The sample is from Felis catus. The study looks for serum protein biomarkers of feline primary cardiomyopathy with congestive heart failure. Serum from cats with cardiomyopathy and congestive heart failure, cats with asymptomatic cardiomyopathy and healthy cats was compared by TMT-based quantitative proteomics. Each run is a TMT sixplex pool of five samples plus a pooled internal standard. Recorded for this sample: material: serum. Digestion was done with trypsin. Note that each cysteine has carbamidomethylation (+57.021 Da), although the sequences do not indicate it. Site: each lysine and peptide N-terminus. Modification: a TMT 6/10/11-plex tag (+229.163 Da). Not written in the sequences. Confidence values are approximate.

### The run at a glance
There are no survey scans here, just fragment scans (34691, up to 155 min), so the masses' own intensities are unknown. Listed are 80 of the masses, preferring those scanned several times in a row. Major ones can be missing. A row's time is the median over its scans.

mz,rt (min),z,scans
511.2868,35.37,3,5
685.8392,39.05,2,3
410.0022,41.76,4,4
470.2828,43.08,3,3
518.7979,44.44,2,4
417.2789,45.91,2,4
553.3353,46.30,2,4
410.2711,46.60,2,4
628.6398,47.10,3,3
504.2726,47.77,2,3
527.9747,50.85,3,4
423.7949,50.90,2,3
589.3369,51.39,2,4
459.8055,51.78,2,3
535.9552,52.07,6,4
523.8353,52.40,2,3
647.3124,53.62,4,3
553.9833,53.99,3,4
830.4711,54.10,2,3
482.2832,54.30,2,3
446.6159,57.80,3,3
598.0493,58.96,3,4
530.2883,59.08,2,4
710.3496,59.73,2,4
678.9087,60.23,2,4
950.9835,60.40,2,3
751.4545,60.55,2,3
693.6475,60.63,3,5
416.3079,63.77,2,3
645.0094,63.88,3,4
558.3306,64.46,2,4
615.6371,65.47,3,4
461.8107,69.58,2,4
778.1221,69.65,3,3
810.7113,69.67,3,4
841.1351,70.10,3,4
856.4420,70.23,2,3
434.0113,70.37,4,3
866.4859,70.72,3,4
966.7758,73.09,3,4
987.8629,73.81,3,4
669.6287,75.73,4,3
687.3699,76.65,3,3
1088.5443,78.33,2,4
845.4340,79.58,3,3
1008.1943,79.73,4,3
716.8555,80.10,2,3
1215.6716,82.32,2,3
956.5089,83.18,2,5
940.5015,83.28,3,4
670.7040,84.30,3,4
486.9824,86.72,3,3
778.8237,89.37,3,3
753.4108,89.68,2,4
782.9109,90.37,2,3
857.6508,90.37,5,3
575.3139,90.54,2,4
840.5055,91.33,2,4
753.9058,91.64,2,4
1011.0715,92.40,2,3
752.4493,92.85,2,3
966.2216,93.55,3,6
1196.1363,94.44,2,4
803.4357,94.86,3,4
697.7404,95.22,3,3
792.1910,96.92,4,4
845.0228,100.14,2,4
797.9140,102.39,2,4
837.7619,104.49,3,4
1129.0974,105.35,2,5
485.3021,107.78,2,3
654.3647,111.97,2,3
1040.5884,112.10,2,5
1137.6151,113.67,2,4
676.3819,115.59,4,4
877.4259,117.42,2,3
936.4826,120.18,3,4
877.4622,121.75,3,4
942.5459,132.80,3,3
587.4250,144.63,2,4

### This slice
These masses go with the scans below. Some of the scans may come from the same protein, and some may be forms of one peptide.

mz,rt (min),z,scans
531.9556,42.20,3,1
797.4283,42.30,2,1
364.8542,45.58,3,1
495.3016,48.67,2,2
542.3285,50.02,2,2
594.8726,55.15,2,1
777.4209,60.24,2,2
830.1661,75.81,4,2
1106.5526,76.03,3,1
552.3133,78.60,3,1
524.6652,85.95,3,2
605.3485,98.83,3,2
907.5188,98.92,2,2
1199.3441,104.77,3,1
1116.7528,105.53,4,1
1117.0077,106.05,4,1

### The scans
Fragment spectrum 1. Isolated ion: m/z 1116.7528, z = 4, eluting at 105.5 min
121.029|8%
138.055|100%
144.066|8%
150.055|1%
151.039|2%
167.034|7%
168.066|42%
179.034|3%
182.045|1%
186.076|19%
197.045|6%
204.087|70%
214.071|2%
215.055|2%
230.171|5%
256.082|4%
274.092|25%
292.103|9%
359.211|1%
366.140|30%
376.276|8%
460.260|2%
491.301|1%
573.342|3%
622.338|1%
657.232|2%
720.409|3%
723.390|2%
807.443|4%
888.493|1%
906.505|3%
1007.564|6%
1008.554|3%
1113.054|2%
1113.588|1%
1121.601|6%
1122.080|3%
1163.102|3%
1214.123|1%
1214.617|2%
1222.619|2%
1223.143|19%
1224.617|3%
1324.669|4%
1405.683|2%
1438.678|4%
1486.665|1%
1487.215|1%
Labelled peaks: 376.276 -> y1, 491.301 -> y2, 622.338 -> y3, 723.390 -> y4, 359.211 -> b1, 460.260 -> b2, 573.342 -> b3, 720.409 -> b4, 807.443 -> b5, 906.505 -> b6, 1007.564 -> b7, 888.493 -> b6-H2O, 138.055 -> ox HexNAc fragment, 144.066 -> ox HexNAc fragment, 168.066 -> ox HexNAc-2H2O, 186.076 -> ox HexNAc-H2O, 204.087 -> ox HexNAc, 274.092 -> ox NeuAc-H2O, 292.103 -> ox NeuAc, 366.140 -> ox HexHexNAc, 657.232 -> ox HexHexNAcNeuAc, 1121.601 -> Y0++, 1223.143 -> Y1++, 1324.669 -> Y2++, 230.171 -> cleaved tag
Rank 1: ETLFSVTPGLNMTMDK with an N-glycan of about 2222 Da, composition not settled
ID confidence: probable
Source protein: Inter-alpha-trypsin inhibitor heavy chain 4 (ITIH4, A0ABI7XZM6)

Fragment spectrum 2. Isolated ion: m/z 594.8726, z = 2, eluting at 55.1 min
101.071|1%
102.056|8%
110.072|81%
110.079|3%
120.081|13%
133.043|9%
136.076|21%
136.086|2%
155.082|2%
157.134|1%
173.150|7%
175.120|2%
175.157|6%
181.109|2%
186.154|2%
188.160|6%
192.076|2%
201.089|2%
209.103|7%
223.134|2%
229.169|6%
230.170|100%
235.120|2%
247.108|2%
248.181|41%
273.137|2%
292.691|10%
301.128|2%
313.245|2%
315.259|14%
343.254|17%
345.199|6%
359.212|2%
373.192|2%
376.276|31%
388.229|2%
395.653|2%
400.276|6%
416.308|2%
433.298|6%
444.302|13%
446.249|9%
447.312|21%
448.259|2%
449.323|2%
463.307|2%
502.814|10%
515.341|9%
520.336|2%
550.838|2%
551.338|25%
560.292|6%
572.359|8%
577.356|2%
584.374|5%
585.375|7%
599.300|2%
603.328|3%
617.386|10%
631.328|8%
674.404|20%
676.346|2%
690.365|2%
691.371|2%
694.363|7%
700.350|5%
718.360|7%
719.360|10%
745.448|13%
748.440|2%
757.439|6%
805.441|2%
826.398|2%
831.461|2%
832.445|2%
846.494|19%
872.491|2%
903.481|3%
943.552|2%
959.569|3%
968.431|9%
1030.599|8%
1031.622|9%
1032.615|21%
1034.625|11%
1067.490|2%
Labelled peaks: 376.276 -> y1, 433.298 -> y2, 520.336 -> y3, 617.386 -> y4, 674.404 -> y5, 745.448 -> y6, 846.494 -> y7, 343.254 -> b1, 444.302 -> b2, 515.341 -> b3, 572.359 -> b4, 315.259 -> a1, 416.308 -> a2, 230.170 -> cleaved tag
Rank 1: LTAGPSGK
ID confidence: secure
Source protein: Inter-alpha-trypsin inhibitor heavy chain 4 (ITIH4, A0ABI7XZM6)
Further peaks fit a co-eluting peptide: ESGGASLAEYHAK, charge 3, m/z 593.32; its peaks: 446.249 -> b2, 447.312 -> y2, 560.292 -> b4, 584.374 -> y3, 631.328 -> b5, 718.360 -> b6

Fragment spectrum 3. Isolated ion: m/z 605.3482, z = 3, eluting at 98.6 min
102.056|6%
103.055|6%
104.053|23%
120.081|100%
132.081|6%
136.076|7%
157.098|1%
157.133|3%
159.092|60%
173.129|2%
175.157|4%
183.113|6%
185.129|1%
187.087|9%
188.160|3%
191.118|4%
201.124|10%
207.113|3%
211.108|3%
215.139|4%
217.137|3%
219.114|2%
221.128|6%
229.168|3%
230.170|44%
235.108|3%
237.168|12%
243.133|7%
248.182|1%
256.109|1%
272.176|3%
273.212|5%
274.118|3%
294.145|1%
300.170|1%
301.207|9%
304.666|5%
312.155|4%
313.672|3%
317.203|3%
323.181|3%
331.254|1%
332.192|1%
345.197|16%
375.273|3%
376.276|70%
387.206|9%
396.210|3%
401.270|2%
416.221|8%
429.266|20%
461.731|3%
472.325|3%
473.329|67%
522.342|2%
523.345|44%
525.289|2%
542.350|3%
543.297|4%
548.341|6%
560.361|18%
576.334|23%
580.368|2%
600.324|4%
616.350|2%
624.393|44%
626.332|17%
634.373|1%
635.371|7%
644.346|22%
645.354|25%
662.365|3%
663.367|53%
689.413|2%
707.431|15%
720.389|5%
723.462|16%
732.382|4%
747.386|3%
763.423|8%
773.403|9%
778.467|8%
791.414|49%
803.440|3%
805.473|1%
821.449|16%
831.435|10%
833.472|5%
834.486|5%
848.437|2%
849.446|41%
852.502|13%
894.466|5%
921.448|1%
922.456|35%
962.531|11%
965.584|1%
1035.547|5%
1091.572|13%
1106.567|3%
Labelled peaks: 376.276 -> y1, 523.345 -> y2, 624.393 -> y3, 723.462 -> y4, 852.502 -> y5, 965.584 -> y6, 301.207 -> b1, 429.266 -> b2, 576.334 -> b3, 663.367 -> b4, 849.446 -> b5, 962.531 -> b6, 1091.572 -> b7, 834.486 -> y5-H2O, 645.354 -> b4-H2O, 831.435 -> b5-H2O, 273.212 -> a1, 401.270 -> a2, 548.341 -> a3, 635.371 -> a4, 821.449 -> a5, 173.129 -> internal VT-CO, 183.113 -> internal VT-H2O, 201.124 -> internal VT, 207.113 -> internal FS-CO, 215.139 -> internal IE-CO, 235.108 -> internal FS, 243.133 -> internal IE, 256.109 -> internal SW-H2O, 272.176 -> internal WI-CO, 274.118 -> internal SW, 300.170 -> internal WI, 387.206 -> internal SWI, 102.056 -> imm. E, 120.081 -> imm. F, 159.092 -> imm. W, 230.170 -> cleaved tag
Rank 1: AQFSWIEVTFK
ID confidence: secure
Source protein: Inter-alpha-trypsin inhibitor heavy chain 4 (ITIH4, A0ABI7XZM6)

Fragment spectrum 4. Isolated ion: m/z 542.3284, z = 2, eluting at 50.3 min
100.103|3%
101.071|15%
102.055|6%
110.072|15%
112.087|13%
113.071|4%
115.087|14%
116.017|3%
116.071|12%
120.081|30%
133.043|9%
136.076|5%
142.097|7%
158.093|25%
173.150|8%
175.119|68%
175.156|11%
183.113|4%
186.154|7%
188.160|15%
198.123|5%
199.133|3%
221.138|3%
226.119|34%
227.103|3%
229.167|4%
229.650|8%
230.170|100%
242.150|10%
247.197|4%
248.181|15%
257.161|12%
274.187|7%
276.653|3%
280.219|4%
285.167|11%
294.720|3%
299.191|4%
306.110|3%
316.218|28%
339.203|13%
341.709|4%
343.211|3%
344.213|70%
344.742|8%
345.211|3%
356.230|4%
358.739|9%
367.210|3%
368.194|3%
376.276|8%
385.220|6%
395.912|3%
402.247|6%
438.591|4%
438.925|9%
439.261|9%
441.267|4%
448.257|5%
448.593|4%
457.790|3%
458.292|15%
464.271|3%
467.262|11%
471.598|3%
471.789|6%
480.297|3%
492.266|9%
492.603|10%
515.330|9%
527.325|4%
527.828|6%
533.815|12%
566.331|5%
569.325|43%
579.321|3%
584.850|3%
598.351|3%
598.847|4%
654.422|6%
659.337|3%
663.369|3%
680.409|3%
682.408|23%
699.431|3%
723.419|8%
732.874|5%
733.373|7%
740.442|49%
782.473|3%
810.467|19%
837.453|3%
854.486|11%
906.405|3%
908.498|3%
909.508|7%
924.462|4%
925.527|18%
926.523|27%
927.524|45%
Labelled peaks: 175.119 -> y1, 274.187 -> y2, 402.247 -> y3, 515.330 -> y4, 740.442 -> y6, 344.213 -> b1, 441.267 -> b2, 569.325 -> b3, 682.408 -> b4, 810.467 -> b5, 158.093 -> y1-NH3, 257.161 -> y2-NH3, 385.220 -> y3-NH3, 723.419 -> y6-NH3, 316.218 -> a1, 782.473 -> a5, 533.815 -> p-NH3++, 339.203 -> internal PQL, 467.262 -> internal PQLQ, 566.331 -> internal PQLQV, 101.071 -> imm. Q, 112.087 -> imm. R-NH3, 230.170 -> cleaved tag
Rank 1: NPQLQVR
ID confidence: secure
Source protein: Inter-alpha-trypsin inhibitor heavy chain 4 (ITIH4, A0ABI7XZM6)

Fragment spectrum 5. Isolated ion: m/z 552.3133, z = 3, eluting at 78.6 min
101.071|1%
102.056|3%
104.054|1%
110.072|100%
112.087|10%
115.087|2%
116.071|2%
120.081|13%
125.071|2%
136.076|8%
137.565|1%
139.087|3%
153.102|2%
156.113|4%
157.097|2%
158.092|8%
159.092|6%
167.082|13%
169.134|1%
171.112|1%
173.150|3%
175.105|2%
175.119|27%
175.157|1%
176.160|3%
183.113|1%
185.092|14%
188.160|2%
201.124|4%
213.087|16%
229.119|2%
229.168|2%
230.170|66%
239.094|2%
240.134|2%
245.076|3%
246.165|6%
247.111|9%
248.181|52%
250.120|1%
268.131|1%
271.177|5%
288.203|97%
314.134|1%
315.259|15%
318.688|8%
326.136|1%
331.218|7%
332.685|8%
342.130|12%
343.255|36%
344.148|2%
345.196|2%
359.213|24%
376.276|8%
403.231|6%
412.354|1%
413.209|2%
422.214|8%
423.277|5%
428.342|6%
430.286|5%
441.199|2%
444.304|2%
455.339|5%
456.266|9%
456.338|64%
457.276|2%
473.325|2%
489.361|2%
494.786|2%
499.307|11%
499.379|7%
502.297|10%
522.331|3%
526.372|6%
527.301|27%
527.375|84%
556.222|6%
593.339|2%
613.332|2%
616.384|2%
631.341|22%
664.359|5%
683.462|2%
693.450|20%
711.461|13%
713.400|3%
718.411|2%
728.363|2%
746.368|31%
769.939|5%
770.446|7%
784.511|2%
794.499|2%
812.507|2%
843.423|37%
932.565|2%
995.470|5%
Labelled peaks: 175.119 -> y1, 288.203 -> y2, 403.231 -> y3, 502.297 -> y4, 631.341 -> y5, 746.368 -> y6, 843.423 -> y7, 422.214 -> y7++, 343.255 -> b1, 456.338 -> b2, 527.375 -> b3, 711.461 -> b5, 812.507 -> b6, 158.092 -> y1-NH3, 271.177 -> y2-NH3, 613.332 -> y5-H2O, 728.363 -> y6-H2O, 413.209 -> y7-H2O++, 693.450 -> b5-H2O, 794.499 -> b6-H2O, 315.259 -> a1, 428.342 -> a2, 499.379 -> a3, 683.462 -> a5, 784.511 -> a6, 157.097 -> internal PS-CO, 167.082 -> internal PS-H2O, 185.092 -> internal PS, 201.124 -> internal EV-CO, 213.087 -> internal PD, 229.119 -> internal EV, 245.076 -> internal DE, 314.134 -> internal TPD, 326.136 -> internal DEV-H2O, 342.130 -> internal PDE, 344.148 -> internal DEV, 441.199 -> internal PDEV, 556.222 -> internal PDEVD, 102.056 -> imm. E, 112.087 -> imm. R-NH3, 230.170 -> cleaved tag
Rank 1: LLAPSTPDEVDLR
ID confidence: secure
Source protein: Inter-alpha-trypsin inhibitor heavy chain 4 (ITIH4, A0ABI7XZM6)

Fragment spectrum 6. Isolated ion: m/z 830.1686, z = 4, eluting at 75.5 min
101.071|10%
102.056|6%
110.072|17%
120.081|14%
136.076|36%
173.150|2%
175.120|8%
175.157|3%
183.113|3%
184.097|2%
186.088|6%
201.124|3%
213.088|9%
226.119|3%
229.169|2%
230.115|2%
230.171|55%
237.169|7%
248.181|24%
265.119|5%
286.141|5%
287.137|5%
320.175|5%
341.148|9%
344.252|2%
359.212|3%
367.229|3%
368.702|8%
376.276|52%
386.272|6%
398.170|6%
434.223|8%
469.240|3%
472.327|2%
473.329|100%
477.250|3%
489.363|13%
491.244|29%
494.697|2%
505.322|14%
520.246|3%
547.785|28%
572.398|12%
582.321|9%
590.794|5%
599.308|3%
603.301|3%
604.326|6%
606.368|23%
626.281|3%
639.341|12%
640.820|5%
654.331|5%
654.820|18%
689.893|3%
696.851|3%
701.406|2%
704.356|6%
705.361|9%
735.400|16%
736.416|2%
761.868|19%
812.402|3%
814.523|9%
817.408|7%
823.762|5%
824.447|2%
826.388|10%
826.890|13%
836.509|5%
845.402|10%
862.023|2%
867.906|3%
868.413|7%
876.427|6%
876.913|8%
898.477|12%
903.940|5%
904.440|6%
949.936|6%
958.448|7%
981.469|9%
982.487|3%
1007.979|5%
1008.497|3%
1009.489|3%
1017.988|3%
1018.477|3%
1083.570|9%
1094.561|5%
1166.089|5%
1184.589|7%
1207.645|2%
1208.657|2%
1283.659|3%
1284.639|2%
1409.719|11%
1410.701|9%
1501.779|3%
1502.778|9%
Labelled peaks: 376.276 -> y1, 505.322 -> y2, 606.368 -> y3, 735.400 -> y4, 898.477 -> y5, 1083.570 -> y7, 1184.589 -> y8, 1283.659 -> y9, 367.229 -> b1, 582.321 -> b3, 639.341 -> b4, 320.175 -> b4++, 368.702 -> b5++, 434.223 -> b6++, 981.469 -> b7, 491.244 -> b7++, 1094.561 -> b8, 547.785 -> b8++, 1207.645 -> b9, 604.326 -> b9++, 1409.719 -> b11, 705.361 -> b11++, 903.940 -> b15++, 1017.988 -> b17++, 1009.489 -> y6-NH3, 696.851 -> b11-NH3++, 286.141 -> internal GVE, 287.137 -> internal TGQ, 341.148 -> internal PDQ, 398.170 -> internal PDQG, 626.281 -> internal PDQGVE, 101.071 -> imm. Q, 102.056 -> imm. E, 110.072 -> imm. H, 136.076 -> imm. Y, 230.171 -> cleaved tag, 904.440 -> b15++ iso1, 1208.657 -> b9 iso1
Rank 1: HSQGPMNLLSDPDQGVEVTGQYETEK
ID confidence: secure
Source protein: Inter-alpha-trypsin inhibitor heavy chain 4 (ITIH4, A0ABI7XZM6)

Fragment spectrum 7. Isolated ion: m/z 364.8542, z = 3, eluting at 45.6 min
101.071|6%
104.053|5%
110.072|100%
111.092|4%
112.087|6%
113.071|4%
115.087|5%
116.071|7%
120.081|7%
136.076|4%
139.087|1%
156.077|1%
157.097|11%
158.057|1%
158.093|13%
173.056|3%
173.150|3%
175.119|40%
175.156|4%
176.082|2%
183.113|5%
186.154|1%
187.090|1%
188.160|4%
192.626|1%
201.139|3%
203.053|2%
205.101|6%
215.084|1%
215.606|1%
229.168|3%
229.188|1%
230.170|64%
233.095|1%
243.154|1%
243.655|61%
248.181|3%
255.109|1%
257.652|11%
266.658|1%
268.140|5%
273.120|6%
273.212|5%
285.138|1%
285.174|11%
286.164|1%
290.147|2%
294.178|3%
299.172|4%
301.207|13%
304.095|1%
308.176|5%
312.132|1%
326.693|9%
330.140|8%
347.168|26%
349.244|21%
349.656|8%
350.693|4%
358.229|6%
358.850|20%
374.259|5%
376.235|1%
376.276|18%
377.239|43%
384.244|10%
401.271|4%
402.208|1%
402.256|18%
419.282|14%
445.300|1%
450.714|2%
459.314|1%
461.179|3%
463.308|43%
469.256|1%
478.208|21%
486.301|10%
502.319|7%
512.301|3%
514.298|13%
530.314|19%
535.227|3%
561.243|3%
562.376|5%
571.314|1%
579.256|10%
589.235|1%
Labelled peaks: 175.119 -> y1, 290.147 -> y2, 347.168 -> y3, 478.208 -> y4, 579.256 -> y5, 377.239 -> b1, 514.298 -> b2, 257.652 -> b2++, 308.176 -> b3++, 402.208 -> b5++, 158.093 -> y1-NH3, 273.120 -> y2-NH3, 330.140 -> y3-NH3, 461.179 -> y4-NH3, 561.243 -> y5-H2O, 349.656 -> y6-H2O++, 299.172 -> b3-H2O++, 450.714 -> b6-H2O++, 349.244 -> a1, 486.301 -> a2, 358.850 -> p-H2O+++, 173.056 -> internal GD, 205.101 -> internal TM-CO, 215.084 -> internal TM-H2O, 233.095 -> internal TM, 304.095 -> internal MGD, 104.053 -> imm. M, 110.072 -> imm. H, 112.087 -> imm. R-NH3, 120.081 -> imm. F, 230.170 -> cleaved tag
Rank 1: FHTMGDR
ID confidence: secure
Source protein: Inter-alpha-trypsin inhibitor heavy chain 4 (ITIH4, A0ABI7XZM6)

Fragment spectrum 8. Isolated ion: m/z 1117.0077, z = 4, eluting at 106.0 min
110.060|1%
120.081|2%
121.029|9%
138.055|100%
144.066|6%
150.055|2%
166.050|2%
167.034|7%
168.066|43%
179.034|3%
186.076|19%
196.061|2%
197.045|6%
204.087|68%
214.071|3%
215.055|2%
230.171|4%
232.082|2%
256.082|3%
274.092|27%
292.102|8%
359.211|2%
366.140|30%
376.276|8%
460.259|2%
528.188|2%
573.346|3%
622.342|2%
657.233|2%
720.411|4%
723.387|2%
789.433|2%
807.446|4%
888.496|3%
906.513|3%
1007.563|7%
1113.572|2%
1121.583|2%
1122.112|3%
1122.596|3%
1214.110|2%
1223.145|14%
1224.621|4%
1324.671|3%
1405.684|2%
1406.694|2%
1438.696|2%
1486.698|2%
Labelled peaks: 376.276 -> y1, 622.342 -> y3, 723.387 -> y4, 359.211 -> b1, 460.259 -> b2, 573.346 -> b3, 720.411 -> b4, 807.446 -> b5, 906.513 -> b6, 1007.563 -> b7, 789.433 -> b5-H2O, 888.496 -> b6-H2O, 138.055 -> ox HexNAc fragment, 144.066 -> ox HexNAc fragment, 168.066 -> ox HexNAc-2H2O, 186.076 -> ox HexNAc-H2O, 204.087 -> ox HexNAc, 366.140 -> ox HexHexNAc, 528.188 -> ox Hex2HexNAc, 1121.583 -> Y0++, 1223.145 -> Y1++, 1324.671 -> Y2++, 1405.684 -> Y3++, 120.081 -> imm. F, 230.171 -> cleaved tag
Rank 1: ETLFSVTPGLNMTMDK, glycosylated (about 2223 Da of glycan, composition uncertain)
ID confidence: probable
Source protein: Inter-alpha-trypsin inhibitor heavy chain 4 (ITIH4, A0ABI7XZM6)

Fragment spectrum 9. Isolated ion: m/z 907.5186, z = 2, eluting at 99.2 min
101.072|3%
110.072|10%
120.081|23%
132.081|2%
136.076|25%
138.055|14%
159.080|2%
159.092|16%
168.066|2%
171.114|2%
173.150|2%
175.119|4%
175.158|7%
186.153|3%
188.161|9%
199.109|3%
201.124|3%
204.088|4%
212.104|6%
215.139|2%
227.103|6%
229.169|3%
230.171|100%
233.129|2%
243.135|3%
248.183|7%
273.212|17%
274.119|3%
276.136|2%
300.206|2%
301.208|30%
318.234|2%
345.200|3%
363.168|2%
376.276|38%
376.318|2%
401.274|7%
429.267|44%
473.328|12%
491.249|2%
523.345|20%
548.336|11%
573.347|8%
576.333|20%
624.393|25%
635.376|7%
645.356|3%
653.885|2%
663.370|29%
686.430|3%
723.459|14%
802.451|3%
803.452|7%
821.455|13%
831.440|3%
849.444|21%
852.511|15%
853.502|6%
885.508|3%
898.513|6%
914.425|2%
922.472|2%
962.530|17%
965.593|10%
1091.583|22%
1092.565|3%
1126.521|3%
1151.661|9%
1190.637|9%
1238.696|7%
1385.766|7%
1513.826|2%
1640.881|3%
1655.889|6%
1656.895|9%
Same neutral mass as scan 3, in a different charge state. Recurring here: that scan's b6, b7, y1, y2, y3, y4, y5 and y6.
Labelled peaks: 376.276 -> y1, 523.345 -> y2, 624.393 -> y3, 723.459 -> y4, 852.511 -> y5, 965.593 -> y6, 1151.661 -> y7, 1238.696 -> y8, 1385.766 -> y9, 1513.826 -> y10, 301.208 -> b1, 429.267 -> b2, 576.333 -> b3, 663.370 -> b4, 849.444 -> b5, 962.530 -> b6, 1091.583 -> b7, 1190.637 -> b8, 645.356 -> b4-H2O, 831.440 -> b5-H2O, 273.212 -> a1, 401.274 -> a2, 548.336 -> a3, 635.376 -> a4, 821.455 -> a5, 898.513 -> p-H2O++, 201.124 -> internal VT, 215.139 -> internal IE-CO, 243.135 -> internal IE, 274.119 -> internal SW, 276.136 -> internal QF, 363.168 -> internal QFS, 101.072 -> imm. Q, 120.081 -> imm. F, 159.092 -> imm. W, 230.171 -> cleaved tag
Rank 1: AQFSWIEVTFK
ID confidence: secure
Source protein: Inter-alpha-trypsin inhibitor heavy chain 4 (ITIH4, A0ABI7XZM6)

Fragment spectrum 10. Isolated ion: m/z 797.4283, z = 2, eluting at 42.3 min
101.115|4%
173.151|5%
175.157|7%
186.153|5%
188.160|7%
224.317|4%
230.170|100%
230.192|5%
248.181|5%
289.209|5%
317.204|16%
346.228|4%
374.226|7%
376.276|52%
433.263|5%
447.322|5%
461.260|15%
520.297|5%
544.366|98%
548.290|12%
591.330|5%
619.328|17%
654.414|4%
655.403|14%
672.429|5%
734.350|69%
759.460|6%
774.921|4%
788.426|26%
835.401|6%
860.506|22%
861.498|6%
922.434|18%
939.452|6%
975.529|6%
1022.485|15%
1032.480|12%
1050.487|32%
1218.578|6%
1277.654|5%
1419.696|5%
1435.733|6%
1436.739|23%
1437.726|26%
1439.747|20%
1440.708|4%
Labelled peaks: 376.276 -> y1, 544.366 -> y3, 672.429 -> y4, 759.460 -> y5, 860.506 -> y6, 975.529 -> y7, 1277.654 -> y11, 317.204 -> b1, 374.226 -> b2, 461.260 -> b3, 548.290 -> b4, 619.328 -> b5, 734.350 -> b6, 835.401 -> b7, 922.434 -> b8, 1050.487 -> b9, 1218.578 -> b11, 654.414 -> y4-H2O, 655.403 -> y4-NH3, 1032.480 -> b9-H2O, 289.209 -> a1, 346.228 -> a2, 433.263 -> a3, 520.297 -> a4, 591.330 -> a5, 788.426 -> p-H2O++, 230.170 -> cleaved tag
Rank 1: SGSSADTSQPAK
ID confidence: secure
Source protein: Inter-alpha-trypsin inhibitor heavy chain 4 (ITIH4, A0ABI7XZM6)

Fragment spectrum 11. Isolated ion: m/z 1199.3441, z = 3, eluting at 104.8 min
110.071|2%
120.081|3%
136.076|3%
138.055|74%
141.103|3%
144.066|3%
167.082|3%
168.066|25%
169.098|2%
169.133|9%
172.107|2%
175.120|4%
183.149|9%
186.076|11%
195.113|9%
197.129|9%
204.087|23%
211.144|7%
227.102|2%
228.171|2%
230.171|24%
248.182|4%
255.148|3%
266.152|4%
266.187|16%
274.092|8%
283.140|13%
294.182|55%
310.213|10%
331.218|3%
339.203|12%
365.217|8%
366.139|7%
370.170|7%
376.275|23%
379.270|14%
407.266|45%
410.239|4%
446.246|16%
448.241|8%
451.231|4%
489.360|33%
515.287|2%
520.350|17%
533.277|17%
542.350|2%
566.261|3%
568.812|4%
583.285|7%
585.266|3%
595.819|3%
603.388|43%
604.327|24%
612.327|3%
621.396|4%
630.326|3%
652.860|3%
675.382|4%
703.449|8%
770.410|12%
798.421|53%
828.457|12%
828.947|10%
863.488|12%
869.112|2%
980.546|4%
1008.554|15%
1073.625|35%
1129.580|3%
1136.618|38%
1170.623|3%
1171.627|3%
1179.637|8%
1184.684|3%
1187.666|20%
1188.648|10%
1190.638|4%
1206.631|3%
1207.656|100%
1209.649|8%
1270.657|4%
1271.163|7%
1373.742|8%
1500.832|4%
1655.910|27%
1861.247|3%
Labelled peaks: 376.275 -> y1, 489.360 -> y2, 703.449 -> y4, 863.488 -> y5, 1073.625 -> y7, 1187.666 -> y8, 1655.910 -> y13, 828.457 -> y13++, 331.218 -> b1, 446.246 -> b2, 533.277 -> b3, 630.326 -> b4, 798.421 -> b6, 1008.554 -> b8, 1136.618 -> b9, 1207.656 -> b10, 1500.832 -> b13, 294.182 -> y3-NH3++, 612.327 -> b4-H2O, 1190.638 -> b10-NH3, 141.103 -> internal PA-CO, 169.098 -> internal PA, 169.133 -> internal PV-CO, 183.149 -> internal PI-CO, 195.113 -> internal PP, 197.129 -> internal PV, 211.144 -> internal PI, 266.152 -> internal PPA, 283.140 -> internal PGQ, 310.213 -> internal PVI, 339.203 -> internal PIQ, 365.217 -> internal APPV, 370.170 -> internal PGQS, 407.266 -> internal PPVI, 410.239 -> internal APIQ, 520.350 -> internal PPVIL, 583.285 -> internal PGQSVN, 621.396 -> internal PPVILT, 230.171 -> cleaved tag
Rank 1: TDSPPAPIQAPPVILTLPGQSVNPLCVDIK
ID confidence: secure
Source protein: Inter-alpha-trypsin inhibitor heavy chain 4 (ITIH4, A0ABI7XZM6)

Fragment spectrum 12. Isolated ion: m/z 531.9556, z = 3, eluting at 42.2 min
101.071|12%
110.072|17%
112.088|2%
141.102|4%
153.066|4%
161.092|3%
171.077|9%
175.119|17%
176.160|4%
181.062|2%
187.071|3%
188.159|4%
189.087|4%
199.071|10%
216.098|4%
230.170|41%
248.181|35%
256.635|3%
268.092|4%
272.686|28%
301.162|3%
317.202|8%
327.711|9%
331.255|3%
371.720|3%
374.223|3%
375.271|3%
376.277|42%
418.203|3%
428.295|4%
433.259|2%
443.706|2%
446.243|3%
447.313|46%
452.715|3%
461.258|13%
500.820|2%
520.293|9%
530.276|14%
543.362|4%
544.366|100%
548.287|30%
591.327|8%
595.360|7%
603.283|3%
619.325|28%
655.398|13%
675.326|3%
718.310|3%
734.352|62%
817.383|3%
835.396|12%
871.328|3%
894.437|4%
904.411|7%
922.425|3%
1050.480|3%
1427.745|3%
The same neutral mass as scan 10, in a different charge state and at about the same time. Shared peaks include that scan's b4, b5, b6, b7, b8, b9, y1 and y3.
Labelled peaks: 376.277 -> y1, 447.313 -> y2, 544.366 -> y3, 272.686 -> y3++, 317.202 -> b1, 374.223 -> b2, 461.258 -> b3, 548.287 -> b4, 619.325 -> b5, 734.352 -> b6, 835.396 -> b7, 922.425 -> b8, 1050.480 -> b9, 655.398 -> y4-NH3, 371.720 -> y5-NH3++, 530.276 -> b4-H2O, 817.383 -> b7-H2O, 433.259 -> a3, 520.293 -> a4, 591.327 -> a5, 894.437 -> a8, 161.092 -> internal TS-CO, 171.077 -> internal TS-H2O, 187.071 -> internal AD, 189.087 -> internal TS, 216.098 -> internal SQ, 101.071 -> imm. Q, 230.170 -> cleaved tag
Rank 1: SGSSADTSQPAK
ID confidence: secure
Source protein: Inter-alpha-trypsin inhibitor heavy chain 4 (ITIH4, A0ABI7XZM6)

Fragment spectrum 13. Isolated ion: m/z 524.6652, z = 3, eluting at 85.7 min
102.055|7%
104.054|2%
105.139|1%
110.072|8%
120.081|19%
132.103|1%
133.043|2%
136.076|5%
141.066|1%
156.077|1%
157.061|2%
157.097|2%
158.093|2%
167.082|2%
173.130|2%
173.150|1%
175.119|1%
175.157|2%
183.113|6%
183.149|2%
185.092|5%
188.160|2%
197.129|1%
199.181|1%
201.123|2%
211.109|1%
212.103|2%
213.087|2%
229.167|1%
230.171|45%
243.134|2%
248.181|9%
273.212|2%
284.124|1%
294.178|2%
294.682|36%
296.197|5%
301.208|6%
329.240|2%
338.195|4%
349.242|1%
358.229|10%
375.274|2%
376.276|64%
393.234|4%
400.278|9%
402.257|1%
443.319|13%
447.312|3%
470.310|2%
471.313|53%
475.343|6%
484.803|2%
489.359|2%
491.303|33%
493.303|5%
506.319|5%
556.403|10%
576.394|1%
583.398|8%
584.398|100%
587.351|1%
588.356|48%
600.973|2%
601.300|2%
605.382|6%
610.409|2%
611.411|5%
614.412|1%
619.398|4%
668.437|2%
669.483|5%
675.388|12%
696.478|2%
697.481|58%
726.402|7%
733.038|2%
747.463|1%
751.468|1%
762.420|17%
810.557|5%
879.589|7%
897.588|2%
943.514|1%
Labelled peaks: 376.276 -> y1, 491.303 -> y2, 588.356 -> y3, 294.682 -> y3++, 675.388 -> y4, 338.195 -> y4++, 762.420 -> y5, 301.208 -> b1, 358.229 -> b2, 471.313 -> b3, 584.398 -> b4, 697.481 -> b5, 879.589 -> b7-H2O, 273.212 -> a1, 443.319 -> a3, 556.403 -> a4, 669.483 -> a5, 157.097 -> internal SP-CO, 167.082 -> internal SP-H2O, 173.130 -> internal LS-CO, 183.113 -> internal LS-H2O, 185.092 -> internal SP, 201.123 -> internal LS, 213.087 -> internal PD, 230.171 -> cleaved tag
Rank 1: AGLLLLSSPDK
ID confidence: secure
Source protein: Inter-alpha-trypsin inhibitor heavy chain 4 (ITIH4, A0ABI7XZM6)

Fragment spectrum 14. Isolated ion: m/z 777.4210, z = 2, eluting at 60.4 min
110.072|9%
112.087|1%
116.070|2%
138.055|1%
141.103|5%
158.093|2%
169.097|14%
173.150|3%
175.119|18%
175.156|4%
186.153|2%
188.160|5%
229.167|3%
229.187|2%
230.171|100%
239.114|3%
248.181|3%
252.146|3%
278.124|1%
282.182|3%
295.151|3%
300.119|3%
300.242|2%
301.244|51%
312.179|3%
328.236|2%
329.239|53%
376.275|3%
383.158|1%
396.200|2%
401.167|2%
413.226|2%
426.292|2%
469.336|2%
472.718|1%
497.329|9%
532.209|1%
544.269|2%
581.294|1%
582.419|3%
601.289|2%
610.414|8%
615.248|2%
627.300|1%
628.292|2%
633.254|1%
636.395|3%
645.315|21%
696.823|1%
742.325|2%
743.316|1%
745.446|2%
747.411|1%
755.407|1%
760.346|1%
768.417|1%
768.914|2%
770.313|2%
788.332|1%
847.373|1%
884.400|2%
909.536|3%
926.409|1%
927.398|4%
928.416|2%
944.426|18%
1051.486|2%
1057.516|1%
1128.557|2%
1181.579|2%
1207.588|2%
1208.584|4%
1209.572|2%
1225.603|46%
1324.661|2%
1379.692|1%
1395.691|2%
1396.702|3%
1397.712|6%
Labelled peaks: 175.119 -> y1, 312.179 -> y2, 413.226 -> y3, 544.269 -> y4, 645.315 -> y5, 760.346 -> y6, 847.373 -> y7, 944.426 -> y8, 472.718 -> y8++, 1057.516 -> y9, 1128.557 -> y10, 1225.603 -> y11, 329.239 -> b1, 426.292 -> b2, 497.329 -> b3, 610.414 -> b4, 158.093 -> y1-NH3, 295.151 -> y2-NH3, 396.200 -> y3-NH3, 627.300 -> y5-H2O, 628.292 -> y5-NH3, 742.325 -> y6-H2O, 743.316 -> y6-NH3, 926.409 -> y8-H2O, 927.398 -> y8-NH3, 1207.588 -> y11-H2O, 1208.584 -> y11-NH3, 301.244 -> a1, 469.336 -> a3, 582.419 -> a4, 768.417 -> p-H2O++, 768.914 -> p-NH3++, 141.103 -> internal PA-CO, 169.097 -> internal PA, 239.114 -> internal TH, 282.182 -> internal PAI, 300.119 -> internal PSD, 401.167 -> internal PSDT, 532.209 -> internal PSDTM, 581.294 -> internal PAIPSD, 633.254 -> internal PSDTMT, 110.072 -> imm. H, 112.087 -> imm. R-NH3, 230.171 -> cleaved tag
Rank 1: VPAIPSDTMTHR
ID confidence: secure
Source protein: Inter-alpha-trypsin inhibitor heavy chain 4 (ITIH4, A0ABI7XZM6)

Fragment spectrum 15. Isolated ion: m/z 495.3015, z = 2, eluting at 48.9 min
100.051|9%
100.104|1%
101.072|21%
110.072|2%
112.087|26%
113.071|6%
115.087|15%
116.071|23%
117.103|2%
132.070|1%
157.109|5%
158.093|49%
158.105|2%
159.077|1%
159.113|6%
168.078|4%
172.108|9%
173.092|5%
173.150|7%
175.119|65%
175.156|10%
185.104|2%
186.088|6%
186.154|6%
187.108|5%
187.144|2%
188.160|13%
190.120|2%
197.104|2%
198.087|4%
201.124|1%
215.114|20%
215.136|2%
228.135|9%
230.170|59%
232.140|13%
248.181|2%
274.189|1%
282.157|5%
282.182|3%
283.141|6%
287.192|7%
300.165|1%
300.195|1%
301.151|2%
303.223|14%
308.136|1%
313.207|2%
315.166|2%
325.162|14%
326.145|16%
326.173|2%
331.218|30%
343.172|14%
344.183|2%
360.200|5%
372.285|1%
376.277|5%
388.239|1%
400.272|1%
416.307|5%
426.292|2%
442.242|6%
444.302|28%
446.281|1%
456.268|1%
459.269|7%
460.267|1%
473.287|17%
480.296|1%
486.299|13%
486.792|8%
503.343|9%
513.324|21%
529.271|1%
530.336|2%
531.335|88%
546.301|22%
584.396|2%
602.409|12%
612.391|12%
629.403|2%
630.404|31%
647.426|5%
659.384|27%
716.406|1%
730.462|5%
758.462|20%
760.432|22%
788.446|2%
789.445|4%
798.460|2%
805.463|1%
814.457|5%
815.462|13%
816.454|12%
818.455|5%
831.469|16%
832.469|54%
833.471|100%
Labelled peaks: 175.119 -> y1, 232.140 -> y2, 360.200 -> y3, 459.269 -> y4, 546.301 -> y5, 659.384 -> y6, 331.218 -> b1, 444.302 -> b2, 531.335 -> b3, 630.404 -> b4, 758.462 -> b5, 157.109 -> y1-H2O, 158.093 -> y1-NH3, 215.114 -> y2-NH3, 343.172 -> y3-NH3, 442.242 -> y4-NH3, 529.271 -> y5-NH3, 426.292 -> b2-H2O, 513.324 -> b3-H2O, 612.391 -> b4-H2O, 798.460 -> b6-NH3, 303.223 -> a1, 416.307 -> a2, 503.343 -> a3, 602.409 -> a4, 730.462 -> a5, 486.299 -> p-H2O++, 486.792 -> p-NH3++, 159.113 -> internal SV-CO, 186.088 -> internal QG, 187.108 -> internal SV, 201.124 -> internal LS, 228.135 -> internal VQ, 315.166 -> internal SVQ, 101.072 -> imm. Q, 112.087 -> imm. R-NH3, 230.170 -> cleaved tag
Rank 1: TLSVQGR
ID confidence: secure
Source protein: Inter-alpha-trypsin inhibitor heavy chain 4 (ITIH4, A0ABI7XZM6)

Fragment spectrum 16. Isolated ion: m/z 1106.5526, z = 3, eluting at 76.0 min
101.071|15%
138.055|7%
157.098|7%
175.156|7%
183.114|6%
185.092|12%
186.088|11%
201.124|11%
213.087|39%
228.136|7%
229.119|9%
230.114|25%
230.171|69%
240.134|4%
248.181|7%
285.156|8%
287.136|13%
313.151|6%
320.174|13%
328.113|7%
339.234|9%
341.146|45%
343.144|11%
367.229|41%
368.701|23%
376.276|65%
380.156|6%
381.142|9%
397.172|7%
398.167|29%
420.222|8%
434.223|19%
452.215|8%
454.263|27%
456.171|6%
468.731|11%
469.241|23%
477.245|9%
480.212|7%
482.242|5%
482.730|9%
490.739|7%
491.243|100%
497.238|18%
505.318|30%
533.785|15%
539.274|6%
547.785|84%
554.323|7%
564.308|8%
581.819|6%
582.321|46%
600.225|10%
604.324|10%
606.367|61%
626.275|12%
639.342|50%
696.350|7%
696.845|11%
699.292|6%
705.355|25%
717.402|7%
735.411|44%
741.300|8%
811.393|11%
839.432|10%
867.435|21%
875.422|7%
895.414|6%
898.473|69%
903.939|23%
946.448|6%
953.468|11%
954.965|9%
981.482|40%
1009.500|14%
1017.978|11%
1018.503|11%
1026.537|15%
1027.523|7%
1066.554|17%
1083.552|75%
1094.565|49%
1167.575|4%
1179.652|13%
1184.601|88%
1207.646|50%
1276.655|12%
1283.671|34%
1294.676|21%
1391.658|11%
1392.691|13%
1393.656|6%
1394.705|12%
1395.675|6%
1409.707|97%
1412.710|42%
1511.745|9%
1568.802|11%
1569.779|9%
The same neutral mass as scan 6, in a different charge state and at about the same time. Recurring here: scan 6's y1, y2, y3, y4, y5, y7, y8 and y9.
Labelled peaks: 376.276 -> y1, 505.318 -> y2, 606.367 -> y3, 735.411 -> y4, 898.473 -> y5, 1026.537 -> y6, 1083.552 -> y7, 1184.601 -> y8, 1283.671 -> y9, 1412.710 -> y10, 1568.802 -> y12, 954.965 -> y15++, 367.229 -> b1, 454.263 -> b2, 582.321 -> b3, 639.342 -> b4, 320.174 -> b4++, 368.701 -> b5++, 867.435 -> b6, 434.223 -> b6++, 981.482 -> b7, 491.243 -> b7++, 1094.565 -> b8, 547.785 -> b8++, 1207.646 -> b9, 604.324 -> b9++, 1294.676 -> b10, 1409.707 -> b11, 705.355 -> b11++, 811.393 -> b13++, 875.422 -> b14++, 903.939 -> b15++, 953.468 -> b16++, 717.402 -> y4-H2O, 1009.500 -> y6-NH3, 1167.575 -> y8-NH3, 1394.705 -> y10-H2O, 1395.675 -> y10-NH3, 564.308 -> b3-H2O, 482.242 -> b7-H2O++, 482.730 -> b7-NH3++, 539.274 -> b8-NH3++, 1392.691 -> b11-NH3, 696.350 -> b11-H2O++, 696.845 -> b11-NH3++, 339.234 -> a1, 554.323 -> a3, 1179.652 -> a9, 157.098 -> internal GV, 183.114 -> internal LS-H2O, 185.092 -> internal DP-CO, 186.088 -> internal QG, 201.124 -> internal LS, 213.087 -> internal DP, 228.136 -> internal NL, 229.119 -> internal VE, 285.156 -> internal QGV, 287.136 -> internal TGQ, 328.113 -> internal DPD, 341.146 -> internal PDQ, 343.144 -> internal PMN, 398.167 -> internal PDQG, 456.171 -> internal DPDQ, 497.238 -> internal PDQGV, 626.275 -> internal PDQGVE, 101.071 -> imm. Q, 230.171 -> cleaved tag
Rank 1: HSQGPMNLLSDPDQGVEVTGQYETEK
ID confidence: secure
Source protein: Inter-alpha-trypsin inhibitor heavy chain 4 (ITIH4, A0ABI7XZM6)

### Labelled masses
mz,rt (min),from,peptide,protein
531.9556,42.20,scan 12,SGSSADTSQPAK,ITIH4
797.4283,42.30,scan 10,SGSSADTSQPAK,ITIH4
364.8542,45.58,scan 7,FHTMGDR,ITIH4
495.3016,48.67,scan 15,TLSVQGR,ITIH4
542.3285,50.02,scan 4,NPQLQVR,ITIH4
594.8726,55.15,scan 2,LTAGPSGK,ITIH4
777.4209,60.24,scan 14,VPAIPSDTMTHR,ITIH4
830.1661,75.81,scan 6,HSQGPMNLLSDPDQGVEVTGQYETEK,ITIH4
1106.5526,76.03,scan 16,HSQGPMNLLSDPDQGVEVTGQYETEK,ITIH4
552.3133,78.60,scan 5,LLAPSTPDEVDLR,ITIH4
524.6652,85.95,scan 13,AGLLLLSSPDK,ITIH4
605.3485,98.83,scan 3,AQFSWIEVTFK,ITIH4
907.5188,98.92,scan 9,AQFSWIEVTFK,ITIH4
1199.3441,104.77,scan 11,TDSPPAPIQAPPVILTLPGQSVNPLCVDIK,ITIH4
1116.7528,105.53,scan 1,"ETLFSVTPGLNMTMDK with an N-glycan of about 2222 Da, composition not settled",ITIH4
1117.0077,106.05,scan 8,ETLFSVTPGLNMTMDK carrying about 2223 Da of N-glycan of unsettled composition,ITIH4

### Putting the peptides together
- Scans 1, 2, 3, 4, 5, 6, 7, 8, 9, 10, 11, 12, 13, 14, 15 and 16: 12 peptides of Inter-alpha-trypsin inhibitor heavy chain 4 (ITIH4, A0ABI7XZM6). These scans cover residues 681-687, 691-698, 733-745, 750-761, 768-853, 874-900 and 954-960 of its 988 residues.